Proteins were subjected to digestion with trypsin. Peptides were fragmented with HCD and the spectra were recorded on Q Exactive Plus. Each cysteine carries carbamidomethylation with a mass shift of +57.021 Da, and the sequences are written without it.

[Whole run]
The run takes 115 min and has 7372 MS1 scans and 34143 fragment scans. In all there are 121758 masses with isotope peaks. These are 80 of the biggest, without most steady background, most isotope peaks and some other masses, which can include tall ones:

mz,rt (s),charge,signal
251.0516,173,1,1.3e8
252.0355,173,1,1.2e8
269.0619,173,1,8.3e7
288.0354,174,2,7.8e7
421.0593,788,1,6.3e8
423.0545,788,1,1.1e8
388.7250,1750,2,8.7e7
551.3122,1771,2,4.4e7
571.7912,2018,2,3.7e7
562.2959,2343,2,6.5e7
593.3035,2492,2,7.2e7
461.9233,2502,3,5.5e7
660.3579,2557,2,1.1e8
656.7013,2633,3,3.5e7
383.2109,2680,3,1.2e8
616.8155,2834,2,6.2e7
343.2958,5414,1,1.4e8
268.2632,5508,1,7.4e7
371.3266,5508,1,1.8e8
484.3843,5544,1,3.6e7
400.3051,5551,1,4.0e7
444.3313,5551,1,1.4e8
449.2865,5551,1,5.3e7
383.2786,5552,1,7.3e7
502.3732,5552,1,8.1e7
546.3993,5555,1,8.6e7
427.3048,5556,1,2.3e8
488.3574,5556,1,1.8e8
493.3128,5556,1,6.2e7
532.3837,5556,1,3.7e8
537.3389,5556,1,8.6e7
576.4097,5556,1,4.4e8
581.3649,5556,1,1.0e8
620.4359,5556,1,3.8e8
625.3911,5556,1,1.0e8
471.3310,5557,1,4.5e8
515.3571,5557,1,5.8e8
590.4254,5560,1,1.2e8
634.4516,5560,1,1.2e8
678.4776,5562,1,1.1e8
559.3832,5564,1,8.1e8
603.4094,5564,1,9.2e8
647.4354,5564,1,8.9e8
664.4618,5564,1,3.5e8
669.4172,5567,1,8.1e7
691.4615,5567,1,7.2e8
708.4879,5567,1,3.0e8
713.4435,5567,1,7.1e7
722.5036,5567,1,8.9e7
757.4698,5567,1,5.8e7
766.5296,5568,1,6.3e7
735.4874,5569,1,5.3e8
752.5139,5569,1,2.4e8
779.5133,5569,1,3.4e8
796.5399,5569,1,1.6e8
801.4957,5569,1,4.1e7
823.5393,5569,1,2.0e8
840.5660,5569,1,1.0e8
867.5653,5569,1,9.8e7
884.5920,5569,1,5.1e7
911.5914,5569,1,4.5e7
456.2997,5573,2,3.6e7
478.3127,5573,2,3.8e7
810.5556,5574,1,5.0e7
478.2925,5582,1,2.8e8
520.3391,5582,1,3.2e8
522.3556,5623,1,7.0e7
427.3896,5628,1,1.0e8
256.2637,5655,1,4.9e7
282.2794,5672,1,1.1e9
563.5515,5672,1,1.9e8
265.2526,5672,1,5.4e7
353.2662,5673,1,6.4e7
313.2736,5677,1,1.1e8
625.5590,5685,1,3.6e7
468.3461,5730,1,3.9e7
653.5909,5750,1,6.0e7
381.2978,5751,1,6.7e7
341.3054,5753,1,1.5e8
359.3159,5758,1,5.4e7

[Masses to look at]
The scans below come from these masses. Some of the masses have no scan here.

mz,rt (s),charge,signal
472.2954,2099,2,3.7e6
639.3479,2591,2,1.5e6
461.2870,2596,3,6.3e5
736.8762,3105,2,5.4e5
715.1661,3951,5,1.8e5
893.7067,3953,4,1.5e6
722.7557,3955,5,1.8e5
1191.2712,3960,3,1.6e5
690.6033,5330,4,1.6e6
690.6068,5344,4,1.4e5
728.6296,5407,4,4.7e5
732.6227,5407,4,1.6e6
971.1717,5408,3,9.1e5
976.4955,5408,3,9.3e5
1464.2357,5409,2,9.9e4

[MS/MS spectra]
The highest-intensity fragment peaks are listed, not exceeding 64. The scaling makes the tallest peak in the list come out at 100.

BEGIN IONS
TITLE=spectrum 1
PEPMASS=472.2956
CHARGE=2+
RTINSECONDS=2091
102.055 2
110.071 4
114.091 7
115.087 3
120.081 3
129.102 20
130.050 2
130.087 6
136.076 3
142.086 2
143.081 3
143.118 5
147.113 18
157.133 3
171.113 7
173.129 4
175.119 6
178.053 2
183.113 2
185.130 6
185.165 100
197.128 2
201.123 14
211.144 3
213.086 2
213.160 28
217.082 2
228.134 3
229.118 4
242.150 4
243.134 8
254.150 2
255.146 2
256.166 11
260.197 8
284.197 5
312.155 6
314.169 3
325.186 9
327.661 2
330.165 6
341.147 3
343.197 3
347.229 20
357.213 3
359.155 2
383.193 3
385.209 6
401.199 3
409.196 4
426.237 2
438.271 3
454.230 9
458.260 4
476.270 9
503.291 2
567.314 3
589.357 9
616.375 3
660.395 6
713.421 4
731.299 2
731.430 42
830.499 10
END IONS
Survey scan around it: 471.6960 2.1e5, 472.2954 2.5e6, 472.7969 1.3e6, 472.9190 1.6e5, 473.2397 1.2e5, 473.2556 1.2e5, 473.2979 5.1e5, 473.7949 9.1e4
Proposed peptide: unidentified

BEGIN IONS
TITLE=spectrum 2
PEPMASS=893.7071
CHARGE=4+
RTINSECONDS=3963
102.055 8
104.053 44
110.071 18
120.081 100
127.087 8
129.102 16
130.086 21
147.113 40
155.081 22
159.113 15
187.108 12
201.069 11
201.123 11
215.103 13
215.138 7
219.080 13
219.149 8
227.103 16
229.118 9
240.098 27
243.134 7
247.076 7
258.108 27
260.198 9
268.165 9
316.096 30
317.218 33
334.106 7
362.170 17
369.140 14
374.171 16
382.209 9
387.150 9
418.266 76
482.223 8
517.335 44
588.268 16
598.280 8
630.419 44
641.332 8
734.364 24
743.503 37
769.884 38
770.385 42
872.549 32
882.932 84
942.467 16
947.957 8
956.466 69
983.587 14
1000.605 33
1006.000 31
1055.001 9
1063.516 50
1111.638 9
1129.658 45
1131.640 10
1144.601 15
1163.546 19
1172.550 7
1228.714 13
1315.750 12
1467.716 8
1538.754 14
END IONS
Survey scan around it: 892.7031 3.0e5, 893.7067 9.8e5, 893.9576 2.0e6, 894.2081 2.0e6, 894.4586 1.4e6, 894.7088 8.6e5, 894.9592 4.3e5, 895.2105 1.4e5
Proposed peptide: GPINTDKYAAIHADAPEFVDMSVEQEILVTGIK, 99%
Ions assigned:
102.055  imm. E
104.053  imm. M
110.071  imm. H
120.081  imm. F
127.087  a2
129.102  y1-H2O
130.086  y1-NH3
147.113  y1
155.081  b2
159.113  y3(2+)
187.108  internal SV
201.069  internal MS-H2O
201.123  y4-NH3(2+)
215.103  internal VD
215.138  internal EI-CO
219.080  internal MS
227.103  internal PE
229.118  internal VE
240.098  internal EQ-H2O
243.134  internal EI
247.076  internal DM
258.108  internal EQ
260.198  y2
268.165  b3
316.096  internal DMS-H2O
317.218  y3
334.106  internal DMS
362.170  internal FVD
369.140  internal EQE-H2O
374.171  internal PEF
382.209  b4
387.150  internal EQE
418.266  y4
517.335  y5
588.268  internal PEFVD
598.280  b6
630.419  y6
641.332  b12(2+)
734.364  b14(2+)
743.503  y7
769.884  b15(2+)
770.385  b15(2+) M+1
872.549  y8
882.932  b17(2+)
942.467  b9-H2O
947.957  b18-NH3(2+)
956.466  b18(2+)
1000.605  y9
1006.000  b19(2+)
1055.001  b20-NH3(2+)
1063.516  b20(2+)
1111.638  y10-H2O
1144.601  b11
1163.546  b22-H2O(2+)
1172.550  b22(2+)
1228.714  y11
1315.750  y12
1467.716  b14
1538.754  b15

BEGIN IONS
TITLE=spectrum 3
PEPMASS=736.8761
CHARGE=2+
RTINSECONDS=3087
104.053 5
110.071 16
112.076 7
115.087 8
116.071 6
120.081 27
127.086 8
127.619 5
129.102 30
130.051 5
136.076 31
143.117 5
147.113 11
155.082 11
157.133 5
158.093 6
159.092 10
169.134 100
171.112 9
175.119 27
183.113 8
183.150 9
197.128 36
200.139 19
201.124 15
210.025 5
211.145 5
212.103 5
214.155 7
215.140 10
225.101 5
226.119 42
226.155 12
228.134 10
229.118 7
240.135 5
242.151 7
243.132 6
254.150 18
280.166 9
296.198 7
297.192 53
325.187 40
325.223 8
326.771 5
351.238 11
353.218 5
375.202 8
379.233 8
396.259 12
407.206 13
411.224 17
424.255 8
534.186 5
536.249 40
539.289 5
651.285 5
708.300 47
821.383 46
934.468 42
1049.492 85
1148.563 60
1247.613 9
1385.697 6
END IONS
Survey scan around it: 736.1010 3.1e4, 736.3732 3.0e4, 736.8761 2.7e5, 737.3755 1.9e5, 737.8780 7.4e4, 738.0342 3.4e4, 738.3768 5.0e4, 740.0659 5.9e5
Proposed peptide: not identified

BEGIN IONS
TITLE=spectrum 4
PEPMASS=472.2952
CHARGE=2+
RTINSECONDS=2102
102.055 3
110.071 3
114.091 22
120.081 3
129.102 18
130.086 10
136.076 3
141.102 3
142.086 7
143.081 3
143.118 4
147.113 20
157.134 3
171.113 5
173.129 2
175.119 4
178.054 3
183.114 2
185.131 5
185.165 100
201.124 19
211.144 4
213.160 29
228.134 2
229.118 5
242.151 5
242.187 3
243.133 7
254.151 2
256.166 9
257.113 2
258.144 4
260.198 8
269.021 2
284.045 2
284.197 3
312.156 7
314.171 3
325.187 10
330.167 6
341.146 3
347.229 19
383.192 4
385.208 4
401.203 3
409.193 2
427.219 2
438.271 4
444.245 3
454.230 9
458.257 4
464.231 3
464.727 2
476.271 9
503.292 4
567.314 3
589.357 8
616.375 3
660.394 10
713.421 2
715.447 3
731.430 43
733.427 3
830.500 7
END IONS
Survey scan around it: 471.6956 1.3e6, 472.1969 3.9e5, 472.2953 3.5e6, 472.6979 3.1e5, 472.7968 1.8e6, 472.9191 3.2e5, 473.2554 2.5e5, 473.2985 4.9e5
Proposed peptide: no peptide assigned

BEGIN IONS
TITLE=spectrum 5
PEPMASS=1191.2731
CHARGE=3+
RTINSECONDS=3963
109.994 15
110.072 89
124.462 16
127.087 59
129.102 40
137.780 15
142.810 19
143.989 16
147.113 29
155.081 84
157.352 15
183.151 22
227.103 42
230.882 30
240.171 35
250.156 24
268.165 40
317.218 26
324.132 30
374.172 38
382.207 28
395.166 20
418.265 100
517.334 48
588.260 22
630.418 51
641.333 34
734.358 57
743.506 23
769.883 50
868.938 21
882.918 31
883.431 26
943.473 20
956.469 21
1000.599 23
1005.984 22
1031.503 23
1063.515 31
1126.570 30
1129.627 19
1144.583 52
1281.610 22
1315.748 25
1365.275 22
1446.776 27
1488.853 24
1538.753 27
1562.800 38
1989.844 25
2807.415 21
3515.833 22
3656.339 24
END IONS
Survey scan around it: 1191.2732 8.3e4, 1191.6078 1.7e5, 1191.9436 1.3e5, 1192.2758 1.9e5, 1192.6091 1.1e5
The same neutral mass as scan 2, at another charge and at about the same time. Recurring here: scan 2's y1, y3, y4, y5, y6, y7, y9 and y12.
Proposed peptide: GPINTDKYAAIHADAPEFVDMSVEQEILVTGIK, 99%
Ions assigned:
110.072  imm. H
127.087  a2
129.102  y1-H2O
147.113  y1
155.081  b2
227.103  internal PE
240.171  a3
250.156  b3-H2O
268.165  b3
317.218  y3
324.132  internal HAD
374.172  internal PEF
382.207  b4
395.166  internal HADA
418.265  y4
517.334  y5
630.418  y6
641.333  b12(2+)
734.358  b14(2+)
743.506  y7
769.883  b15(2+)
882.918  b17(2+)
956.469  b18(2+)
1000.599  y9
1005.984  b19(2+)
1031.503  b10
1063.515  b20(2+)
1126.570  b11-H2O
1129.627  y10
1144.583  b11
1315.748  y12
1446.776  y13
1538.753  b15

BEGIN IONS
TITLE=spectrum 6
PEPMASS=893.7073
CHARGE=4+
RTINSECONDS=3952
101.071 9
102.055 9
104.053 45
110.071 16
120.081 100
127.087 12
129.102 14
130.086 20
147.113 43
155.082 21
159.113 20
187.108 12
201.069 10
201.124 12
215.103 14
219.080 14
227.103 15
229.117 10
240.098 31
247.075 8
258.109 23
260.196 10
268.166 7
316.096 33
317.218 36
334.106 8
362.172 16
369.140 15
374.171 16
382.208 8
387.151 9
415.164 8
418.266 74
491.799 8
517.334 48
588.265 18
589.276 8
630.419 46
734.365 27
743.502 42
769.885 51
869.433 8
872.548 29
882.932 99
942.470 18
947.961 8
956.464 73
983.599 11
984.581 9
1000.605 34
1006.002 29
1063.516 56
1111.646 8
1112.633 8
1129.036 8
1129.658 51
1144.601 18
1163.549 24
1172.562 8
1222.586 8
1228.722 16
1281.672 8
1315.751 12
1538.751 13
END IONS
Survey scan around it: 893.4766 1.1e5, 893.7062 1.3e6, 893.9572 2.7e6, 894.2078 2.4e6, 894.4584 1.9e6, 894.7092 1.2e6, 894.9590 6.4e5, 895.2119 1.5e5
Same precursor as scan 2 and at about the same time. Shared peaks include scan 2's y4, y5, y6, y7, y8, y9, y11 and y12.
Proposed peptide: GPINTDKYAAIHADAPEFVDMSVEQEILVTGIK, 99%
Ions assigned:
101.071  imm. Q
102.055  imm. E
104.053  imm. M
110.071  imm. H
120.081  imm. F
127.087  a2
129.102  y1-H2O
130.086  y1-NH3
147.113  y1
155.082  b2
159.113  y3(2+)
187.108  internal SV
201.069  internal MS-H2O
201.124  y4-NH3(2+)
215.103  internal VD
219.080  internal MS
227.103  internal PE
229.117  internal VE
240.098  internal EQ-H2O
247.075  internal DM
258.109  internal EQ
260.196  y2
268.166  b3
316.096  internal DMS-H2O
317.218  y3
334.106  internal DMS
362.172  internal FVD
369.140  internal EQE-H2O
374.171  internal PEF
382.208  b4
387.151  internal EQE
418.266  y4
491.799  y9-H2O(2+)
517.334  y5
588.265  internal PEFVD
630.419  y6
734.365  b14(2+)
743.502  y7
769.885  b15(2+)
872.548  y8
882.932  b17(2+)
942.470  b9-H2O
947.961  b18-NH3(2+)
956.464  b18(2+)
1000.605  y9
1006.002  b19(2+)
1063.516  b20(2+)
1111.646  y10-H2O
1112.633  y10-NH3
1129.036  b21(2+)
1129.658  y10
1144.601  b11
1163.549  b22-H2O(2+)
1172.562  b22(2+)
1228.722  y11
1281.672  b12
1315.751  y12
1538.751  b15

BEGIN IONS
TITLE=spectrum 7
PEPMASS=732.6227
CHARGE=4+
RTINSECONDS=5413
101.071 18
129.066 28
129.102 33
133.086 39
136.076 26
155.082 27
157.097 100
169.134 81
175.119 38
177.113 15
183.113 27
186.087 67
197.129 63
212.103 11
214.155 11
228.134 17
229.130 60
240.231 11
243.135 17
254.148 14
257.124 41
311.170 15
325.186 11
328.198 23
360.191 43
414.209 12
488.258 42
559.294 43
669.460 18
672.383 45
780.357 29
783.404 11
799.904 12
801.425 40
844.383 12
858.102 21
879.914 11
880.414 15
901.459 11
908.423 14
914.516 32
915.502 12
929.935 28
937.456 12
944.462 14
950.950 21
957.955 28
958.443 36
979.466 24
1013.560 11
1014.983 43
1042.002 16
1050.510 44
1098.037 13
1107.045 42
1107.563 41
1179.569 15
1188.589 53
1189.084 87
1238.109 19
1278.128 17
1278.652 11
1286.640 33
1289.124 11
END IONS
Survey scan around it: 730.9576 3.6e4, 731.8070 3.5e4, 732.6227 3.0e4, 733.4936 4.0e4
Proposed peptide: VGAGAPVYLAAVMEYLAAEVLELAGNAAR with a calcium ion in place of two protons (+37.947 Da) (unlocalised), 90%
Ions assigned:
101.071  internal GA-CO
129.066  internal GA
129.102  a2
136.076  imm. Y
157.097  b2
169.134  internal PV-CO
175.119  y1
186.087  internal NA
197.129  internal PV
228.134  b3
229.130  y2-NH3
243.135  internal LE
257.124  internal NAA
325.186  internal GAPV
360.191  internal PVY
414.209  y4-NH3
488.258  y5
559.294  y6
672.383  y7
783.404  y8-H2O
801.425  y8
914.516  y9
929.935  y17(2+)
979.466  y18(2+)
1013.560  y10
1014.983  y19(2+)
1042.002  y20-NH3(2+)
1050.510  y20(2+)
1098.037  y21-H2O(2+)
1107.045  y21(2+)
1179.569  y22-H2O(2+)
1188.589  y22(2+)
1189.084  y22(2+) M+1
1238.109  y23(2+)
1278.128  y24-NH3(2+)
1286.640  y24(2+)

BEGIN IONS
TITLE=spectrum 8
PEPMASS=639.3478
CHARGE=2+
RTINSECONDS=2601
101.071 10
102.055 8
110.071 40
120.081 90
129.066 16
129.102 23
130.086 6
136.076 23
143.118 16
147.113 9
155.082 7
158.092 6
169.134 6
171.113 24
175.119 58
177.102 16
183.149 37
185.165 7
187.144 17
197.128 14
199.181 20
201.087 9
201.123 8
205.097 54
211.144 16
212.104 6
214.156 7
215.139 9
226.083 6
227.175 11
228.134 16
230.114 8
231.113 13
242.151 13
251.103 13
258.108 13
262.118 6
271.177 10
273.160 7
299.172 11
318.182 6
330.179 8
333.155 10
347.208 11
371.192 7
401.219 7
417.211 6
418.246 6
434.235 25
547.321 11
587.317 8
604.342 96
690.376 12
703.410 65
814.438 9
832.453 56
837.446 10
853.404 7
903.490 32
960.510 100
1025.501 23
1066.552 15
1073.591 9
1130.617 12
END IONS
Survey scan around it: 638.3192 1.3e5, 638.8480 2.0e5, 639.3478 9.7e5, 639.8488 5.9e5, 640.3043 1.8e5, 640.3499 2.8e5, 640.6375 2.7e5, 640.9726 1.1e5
Proposed peptide: FGLGAEVGISTAR, 99%
Ions assigned:
101.071  internal GA-CO
102.055  imm. E
120.081  imm. F
129.066  internal GA
143.118  internal GL-CO
158.092  y1-NH3
171.113  internal GL
175.119  y1
177.102  a2
201.087  internal AE
201.123  internal IS
205.097  b2
228.134  internal GLG
242.151  internal LGA
258.108  internal GAE
299.172  internal GLGA
318.182  b3
330.179  y3-NH3
347.208  y3
371.192  internal LGAE
417.211  y4-NH3
434.235  y4
547.321  y5
587.317  y6-NH3
604.342  y6
703.410  y7
814.438  y8-H2O
832.453  y8
903.490  y9
960.510  y10
1073.591  y11
1130.617  y12

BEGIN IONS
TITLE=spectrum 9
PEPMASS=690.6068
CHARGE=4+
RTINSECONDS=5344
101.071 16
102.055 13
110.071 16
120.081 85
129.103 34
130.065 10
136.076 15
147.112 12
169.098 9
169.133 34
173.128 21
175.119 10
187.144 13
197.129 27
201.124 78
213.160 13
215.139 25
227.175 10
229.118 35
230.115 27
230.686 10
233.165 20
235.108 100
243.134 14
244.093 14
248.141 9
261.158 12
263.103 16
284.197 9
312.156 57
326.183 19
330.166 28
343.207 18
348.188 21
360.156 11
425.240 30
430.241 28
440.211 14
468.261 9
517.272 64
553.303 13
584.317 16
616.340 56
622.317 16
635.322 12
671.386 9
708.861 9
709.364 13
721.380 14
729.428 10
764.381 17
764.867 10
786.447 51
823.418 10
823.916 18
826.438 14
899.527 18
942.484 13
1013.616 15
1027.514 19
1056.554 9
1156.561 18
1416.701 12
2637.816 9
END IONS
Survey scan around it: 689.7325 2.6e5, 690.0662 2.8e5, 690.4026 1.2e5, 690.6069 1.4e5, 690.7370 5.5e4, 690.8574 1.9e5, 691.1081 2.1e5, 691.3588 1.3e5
Proposed peptide: EFPVDGALNVLGQFLESNLEHVSNK via the M+3 peak, 90%
Ions assigned:
101.071  imm. Q
102.055  a1
110.071  imm. H
120.081  imm. F
129.103  y1-H2O
147.112  y1
244.093  internal DGA
261.158  y2
312.156  internal PVD
330.166  internal LES
348.188  y3
440.211  internal PVDGA
584.317  y5
635.322  y11(2+)
708.861  y12(2+)
709.364  y12(2+) M+1
764.381  y13-NH3(2+)
826.438  y7
1027.514  y9
1056.554  y19(2+)
1156.561  y10
1416.701  y12

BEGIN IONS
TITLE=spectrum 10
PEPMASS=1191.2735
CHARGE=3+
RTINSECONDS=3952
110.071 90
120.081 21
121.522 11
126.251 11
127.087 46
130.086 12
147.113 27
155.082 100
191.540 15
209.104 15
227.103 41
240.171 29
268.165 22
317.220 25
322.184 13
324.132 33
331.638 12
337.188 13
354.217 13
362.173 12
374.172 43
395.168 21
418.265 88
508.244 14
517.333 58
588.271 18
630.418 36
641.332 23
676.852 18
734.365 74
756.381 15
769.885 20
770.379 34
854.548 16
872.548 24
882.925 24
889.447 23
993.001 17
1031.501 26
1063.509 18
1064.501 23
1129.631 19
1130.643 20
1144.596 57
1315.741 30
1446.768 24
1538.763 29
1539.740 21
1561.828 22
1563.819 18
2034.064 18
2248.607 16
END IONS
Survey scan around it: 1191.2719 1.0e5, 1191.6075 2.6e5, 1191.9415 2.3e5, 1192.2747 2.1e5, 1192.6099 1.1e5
Same neutral mass as scan 2, at another charge and at about the same time. Shared peaks include scan 2's b20(2+), y1, y3, y4, y5, y6, y8 and y12.
Proposed peptide: GPINTDKYAAIHADAPEFVDMSVEQEILVTGIK, 99%
Ions assigned:
110.071  imm. H
120.081  imm. F
127.087  a2
130.086  y1-NH3
147.113  y1
155.082  b2
209.104  internal HA
227.103  internal PE
240.171  a3
268.165  b3
317.220  y3
322.184  internal AIH
324.132  internal HAD
362.173  internal FVD
374.172  internal PEF
395.168  internal HADA
418.265  y4
517.333  y5
630.418  y6
641.332  b12(2+)
676.852  b13(2+)
734.365  b14(2+)
769.885  b15(2+)
854.548  y8-H2O
872.548  y8
882.925  b17(2+)
889.447  b8
1031.501  b10
1063.509  b20(2+)
1129.631  y10
1130.643  y10 M+1
1144.596  b11
1315.741  y12
1446.768  y13
1538.763  b15
1561.828  y14
2034.064  y18

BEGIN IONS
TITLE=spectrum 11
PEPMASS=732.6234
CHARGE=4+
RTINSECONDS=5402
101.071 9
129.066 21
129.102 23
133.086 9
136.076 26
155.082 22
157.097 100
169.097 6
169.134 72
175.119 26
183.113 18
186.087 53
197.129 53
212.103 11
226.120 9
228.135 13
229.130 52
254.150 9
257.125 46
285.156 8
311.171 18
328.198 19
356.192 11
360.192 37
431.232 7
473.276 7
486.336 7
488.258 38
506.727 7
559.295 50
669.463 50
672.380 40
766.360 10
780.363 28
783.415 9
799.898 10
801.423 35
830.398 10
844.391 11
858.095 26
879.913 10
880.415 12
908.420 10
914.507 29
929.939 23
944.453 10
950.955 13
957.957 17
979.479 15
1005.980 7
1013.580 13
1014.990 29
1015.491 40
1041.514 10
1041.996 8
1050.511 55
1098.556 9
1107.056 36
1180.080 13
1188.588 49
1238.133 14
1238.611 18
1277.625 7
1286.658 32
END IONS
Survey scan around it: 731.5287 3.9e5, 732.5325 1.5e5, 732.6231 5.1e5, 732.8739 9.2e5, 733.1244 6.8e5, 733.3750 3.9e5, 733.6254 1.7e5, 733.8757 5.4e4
Same precursor as scan 7 and at about the same time. Recurring here: that scan's y10, y17(2+), y18(2+), y19(2+), y20(2+), y21(2+), y22(2+) and y24(2+).
Proposed peptide: VGAGAPVYLAAVMEYLAAEVLELAGNAAR, carrying a calcium ion in place of two protons (+37.947 Da) at an undetermined site, 90%
Ions assigned:
101.071  internal GA-CO
129.066  internal GA
129.102  a2
136.076  imm. Y
157.097  b2
169.097  internal AP
169.134  internal PV-CO
175.119  y1
186.087  internal NA
197.129  internal PV
226.120  internal GAP
228.135  b3
229.130  y2-NH3
257.125  internal NAA
285.156  b4
328.198  a5
356.192  b5
360.192  internal PVY
431.232  y4
473.276  internal PVYL
488.258  y5
559.295  y6
672.380  y7
783.415  y8-H2O
801.423  y8
914.507  y9
929.939  y17(2+)
979.479  y18(2+)
1005.980  y19-H2O(2+)
1013.580  y10
1014.990  y19(2+)
1015.491  y19(2+) M+1
1041.514  y20-H2O(2+)
1041.996  y20-NH3(2+)
1050.511  y20(2+)
1107.056  y21(2+)
1180.080  y22-NH3(2+)
1188.588  y22(2+)
1286.658  y24(2+)

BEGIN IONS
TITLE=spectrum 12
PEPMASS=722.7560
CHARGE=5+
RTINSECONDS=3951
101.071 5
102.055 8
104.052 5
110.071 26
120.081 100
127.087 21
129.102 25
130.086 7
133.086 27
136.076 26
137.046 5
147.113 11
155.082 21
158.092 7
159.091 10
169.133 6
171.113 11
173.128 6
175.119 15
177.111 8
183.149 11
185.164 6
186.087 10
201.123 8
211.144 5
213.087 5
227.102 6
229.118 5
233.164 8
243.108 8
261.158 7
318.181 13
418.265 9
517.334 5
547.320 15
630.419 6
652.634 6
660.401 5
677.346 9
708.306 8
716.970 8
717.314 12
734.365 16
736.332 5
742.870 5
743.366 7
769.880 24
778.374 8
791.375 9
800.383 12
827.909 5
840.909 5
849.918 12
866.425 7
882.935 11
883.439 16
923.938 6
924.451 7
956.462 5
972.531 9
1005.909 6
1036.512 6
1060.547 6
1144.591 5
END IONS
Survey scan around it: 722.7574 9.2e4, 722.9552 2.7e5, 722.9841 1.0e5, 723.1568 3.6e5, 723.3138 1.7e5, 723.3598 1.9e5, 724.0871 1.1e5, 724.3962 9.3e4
Proposed peptide: GPINTDKYAAIHADAPEFVDMSVEQEILVTGIK and a calcium ion in place of two protons (+37.947 Da), position not fixed by the fragments, 40%
Ions assigned:
101.071  imm. Q
102.055  imm. E
104.052  imm. M
110.071  imm. H
120.081  imm. F
127.087  a2
129.102  y1-H2O
130.086  y1-NH3
136.076  imm. Y
147.113  y1
155.082  b2
171.113  internal GI
183.149  internal PI-CO
201.123  y4-NH3(2+)
211.144  internal PI
227.102  internal PE
418.265  y4
517.334  y5
630.419  y6
677.346  y12(2+)
734.365  b14(2+)
742.870  y13(2+)
743.366  y13(2+) M+1
769.880  b15(2+)
791.375  y14-H2O(2+)
800.383  y14(2+)
840.909  y15-H2O(2+)
849.918  y15(2+)
882.935  b17(2+)
883.439  b17(2+) M+1
956.462  b18(2+)
1144.591  b11

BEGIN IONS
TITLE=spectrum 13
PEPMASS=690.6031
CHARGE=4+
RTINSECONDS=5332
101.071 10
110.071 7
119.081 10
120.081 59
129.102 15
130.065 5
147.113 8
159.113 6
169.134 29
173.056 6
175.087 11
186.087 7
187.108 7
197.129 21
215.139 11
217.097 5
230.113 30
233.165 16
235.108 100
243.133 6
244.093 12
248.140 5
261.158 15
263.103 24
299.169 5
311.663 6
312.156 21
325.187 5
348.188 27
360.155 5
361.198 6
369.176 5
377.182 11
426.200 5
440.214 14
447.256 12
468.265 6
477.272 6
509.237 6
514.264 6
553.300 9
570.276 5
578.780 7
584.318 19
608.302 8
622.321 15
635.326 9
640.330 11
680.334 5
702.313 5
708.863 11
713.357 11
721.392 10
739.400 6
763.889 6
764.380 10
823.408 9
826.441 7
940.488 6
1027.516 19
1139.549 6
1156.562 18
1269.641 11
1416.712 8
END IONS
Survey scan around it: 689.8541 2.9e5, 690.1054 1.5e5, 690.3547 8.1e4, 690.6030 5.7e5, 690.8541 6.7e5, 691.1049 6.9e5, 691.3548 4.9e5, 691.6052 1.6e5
Proposed peptide: EFPVDGALN(deam)VLGQFLESNLEHVSNK via the M+2 peak, 70% / EFPVDGALNVLGQ(deam)FLESNLEHVSNK via the M+2 peak, 10% / EFPVDGALNVLGQFLESNLEHVSNK via the M+3 peak, 10%
Ions assigned (best match):
101.071  imm. Q
110.071  imm. H
120.081  imm. F
129.102  y1-H2O
147.113  y1
244.093  internal DGA
261.158  y2
299.169  internal LGQ
312.156  internal PVD
348.188  y3
369.176  internal PVDG
440.214  internal PVDGA
447.256  y4
514.264  y9(2+)
553.300  internal PVDGAL
570.276  y10-NH3(2+)
578.780  y10(2+)
584.318  y5
635.326  y11(2+)
708.863  y12(2+)
713.357  y6
763.889  y13-H2O(2+)
764.380  y13-NH3(2+)
826.441  y7
940.488  y8
1027.516  y9
1156.562  y10
1269.641  y11
1416.712  y12

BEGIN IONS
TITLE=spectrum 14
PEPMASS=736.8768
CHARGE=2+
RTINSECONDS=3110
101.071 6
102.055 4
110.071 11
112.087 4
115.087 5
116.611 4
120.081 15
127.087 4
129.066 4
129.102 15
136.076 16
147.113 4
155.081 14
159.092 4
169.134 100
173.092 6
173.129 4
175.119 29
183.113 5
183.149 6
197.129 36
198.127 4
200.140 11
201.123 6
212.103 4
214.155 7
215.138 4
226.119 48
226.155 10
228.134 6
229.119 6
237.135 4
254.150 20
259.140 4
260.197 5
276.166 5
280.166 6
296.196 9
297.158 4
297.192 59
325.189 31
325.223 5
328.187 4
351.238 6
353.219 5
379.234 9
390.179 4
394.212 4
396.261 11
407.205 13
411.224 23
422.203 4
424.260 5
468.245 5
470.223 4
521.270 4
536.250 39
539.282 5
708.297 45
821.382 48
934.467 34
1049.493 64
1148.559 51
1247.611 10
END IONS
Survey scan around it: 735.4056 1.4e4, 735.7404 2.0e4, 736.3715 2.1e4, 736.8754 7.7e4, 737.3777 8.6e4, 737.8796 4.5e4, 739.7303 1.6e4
Proposed peptide: no peptide assigned

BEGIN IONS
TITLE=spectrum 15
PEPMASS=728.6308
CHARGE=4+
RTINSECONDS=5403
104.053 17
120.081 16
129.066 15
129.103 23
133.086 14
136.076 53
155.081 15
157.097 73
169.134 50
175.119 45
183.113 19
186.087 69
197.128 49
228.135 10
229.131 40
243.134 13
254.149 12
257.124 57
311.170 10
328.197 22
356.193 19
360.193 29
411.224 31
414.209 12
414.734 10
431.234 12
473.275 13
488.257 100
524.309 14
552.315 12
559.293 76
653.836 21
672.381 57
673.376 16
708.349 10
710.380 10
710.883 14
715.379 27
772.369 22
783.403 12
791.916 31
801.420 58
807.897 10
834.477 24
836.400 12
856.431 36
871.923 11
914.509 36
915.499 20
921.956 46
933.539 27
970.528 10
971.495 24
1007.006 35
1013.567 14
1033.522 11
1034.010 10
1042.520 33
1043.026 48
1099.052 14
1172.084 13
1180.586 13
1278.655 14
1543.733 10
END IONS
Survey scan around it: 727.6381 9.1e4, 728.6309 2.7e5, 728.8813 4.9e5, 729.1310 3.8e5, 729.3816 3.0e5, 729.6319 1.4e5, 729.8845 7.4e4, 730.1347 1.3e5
Compared with scan 7, the neutral mass is about 15.97 Da lighter. Recurring here: that scan's b3, y1, y5, y6, y7, y8, y9 and y10. Moved by the same mass, divided by the ion's charge: that scan's y17(2+) to 921.956, y18(2+) to 971.495, y19(2+) to 1007.006, y20(2+) to 1042.520, y21(2+) to 1099.052.
Proposed peptide: VGAGAPVYLAAVMEYLAAEVLELAGNAAR + a sodium ion in place of a proton (+21.982 Da) (site open), 90%
Ions assigned:
104.053  imm. M
129.066  internal GA
129.103  a2
136.076  imm. Y
157.097  b2
169.134  internal PV-CO
175.119  y1
186.087  internal NA
197.128  internal PV
228.135  b3
229.131  y2-NH3
243.134  internal LE
257.124  internal NAA
328.197  a5
356.193  b5
360.193  internal PVY
414.209  y4-NH3
431.234  y4
473.275  internal PVYL
488.257  y5
552.315  b7
559.293  y6
653.836  y13(2+)
672.381  y7
710.380  y14(2+)
710.883  y14(2+) M+1
715.379  b8
783.403  y8-H2O
791.916  y15(2+)
801.420  y8
856.431  y16(2+)
914.509  y9
921.956  y17(2+)
970.528  b11
971.495  y18(2+)
1007.006  y19(2+)
1013.567  y10
1033.522  y20-H2O(2+)
1034.010  y20-NH3(2+)
1042.520  y20(2+)
1043.026  y20(2+) M+1
1099.052  y21(2+)
1172.084  y22-NH3(2+)
1180.586  y22(2+)
1278.655  y24(2+)

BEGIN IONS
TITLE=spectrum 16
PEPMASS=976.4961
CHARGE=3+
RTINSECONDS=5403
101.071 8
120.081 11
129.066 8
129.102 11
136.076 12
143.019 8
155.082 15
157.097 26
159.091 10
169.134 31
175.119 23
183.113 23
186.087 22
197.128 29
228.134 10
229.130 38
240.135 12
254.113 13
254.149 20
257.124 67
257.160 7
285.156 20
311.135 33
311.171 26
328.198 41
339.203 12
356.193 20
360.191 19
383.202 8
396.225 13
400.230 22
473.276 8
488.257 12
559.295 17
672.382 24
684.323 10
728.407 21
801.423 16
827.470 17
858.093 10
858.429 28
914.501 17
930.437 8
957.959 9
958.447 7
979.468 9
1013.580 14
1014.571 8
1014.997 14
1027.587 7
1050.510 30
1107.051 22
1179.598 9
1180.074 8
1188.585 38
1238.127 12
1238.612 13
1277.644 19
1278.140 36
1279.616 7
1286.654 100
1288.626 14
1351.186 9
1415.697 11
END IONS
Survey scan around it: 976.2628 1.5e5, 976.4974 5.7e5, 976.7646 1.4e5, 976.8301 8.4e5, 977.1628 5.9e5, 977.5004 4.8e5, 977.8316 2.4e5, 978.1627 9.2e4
The same neutral mass as scan 11, in a different charge state and at about the same time. The peaks in common include that scan's y9, y10, y18(2+), y19(2+), y20(2+), y21(2+), y22(2+) and y24(2+).
Proposed peptide: VGAGAPVYLAAVMEYLAAEVLELAGNAAR and a calcium ion in place of two protons (+37.947 Da), position not fixed by the fragments, 90%
Ions assigned:
101.071  internal GA-CO
129.066  internal GA
129.102  a2
136.076  imm. Y
157.097  b2
169.134  internal PV-CO
175.119  y1
186.087  internal NA
197.128  internal PV
228.134  b3
229.130  y2-NH3
257.124  internal NAA
257.160  a4
285.156  b4
328.198  a5
356.193  b5
360.191  internal PVY
473.276  internal PVYL
488.257  y5
559.295  y6
672.382  y7
801.423  y8
914.501  y9
979.468  y18(2+)
1013.580  y10
1014.997  y19(2+)
1050.510  y20(2+)
1107.051  y21(2+)
1180.074  y22-NH3(2+)
1188.585  y22(2+)
1238.127  y23(2+)
1277.644  y24-H2O(2+)
1278.140  y24-NH3(2+)
1286.654  y24(2+)

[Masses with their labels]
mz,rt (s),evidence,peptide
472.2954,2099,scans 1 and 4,unassigned
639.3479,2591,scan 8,FGLGAEVGISTAR
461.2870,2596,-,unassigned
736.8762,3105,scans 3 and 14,unassigned
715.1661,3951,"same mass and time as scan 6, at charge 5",GPINTDKYAAIHADAPEFVDMSVEQEILVTGIK
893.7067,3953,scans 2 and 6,GPINTDKYAAIHADAPEFVDMSVEQEILVTGIK
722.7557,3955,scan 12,"GPINTDKYAAIHADAPEFVDMSVEQEILVTGIK, carrying a calcium ion in place of two protons (+37.947 Da) at an undetermined site (only a guess)"
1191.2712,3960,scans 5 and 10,GPINTDKYAAIHADAPEFVDMSVEQEILVTGIK
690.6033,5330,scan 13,EFPVDGALN(deam)VLGQFLESNLEHVSNK via the M+2 peak (uncertain)
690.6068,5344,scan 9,EFPVDGALNVLGQFLESNLEHVSNK via the M+3 peak
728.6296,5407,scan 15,"VGAGAPVYLAAVMEYLAAEVLELAGNAAR and a sodium ion in place of a proton (+21.982 Da), position not fixed by the fragments"
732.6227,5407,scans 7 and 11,VGAGAPVYLAAVMEYLAAEVLELAGNAAR + a calcium ion in place of two protons (+37.947 Da) (site open)
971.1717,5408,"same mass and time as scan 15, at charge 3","VGAGAPVYLAAVMEYLAAEVLELAGNAAR and a sodium ion in place of a proton (+21.982 Da), position not fixed by the fragments"
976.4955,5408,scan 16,"VGAGAPVYLAAVMEYLAAEVLELAGNAAR plus a calcium ion in place of two protons (+37.947 Da), site not determined"
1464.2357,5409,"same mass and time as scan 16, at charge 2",VGAGAPVYLAAVMEYLAAEVLELAGNAAR + a calcium ion in place of two protons (+37.947 Da) (site open)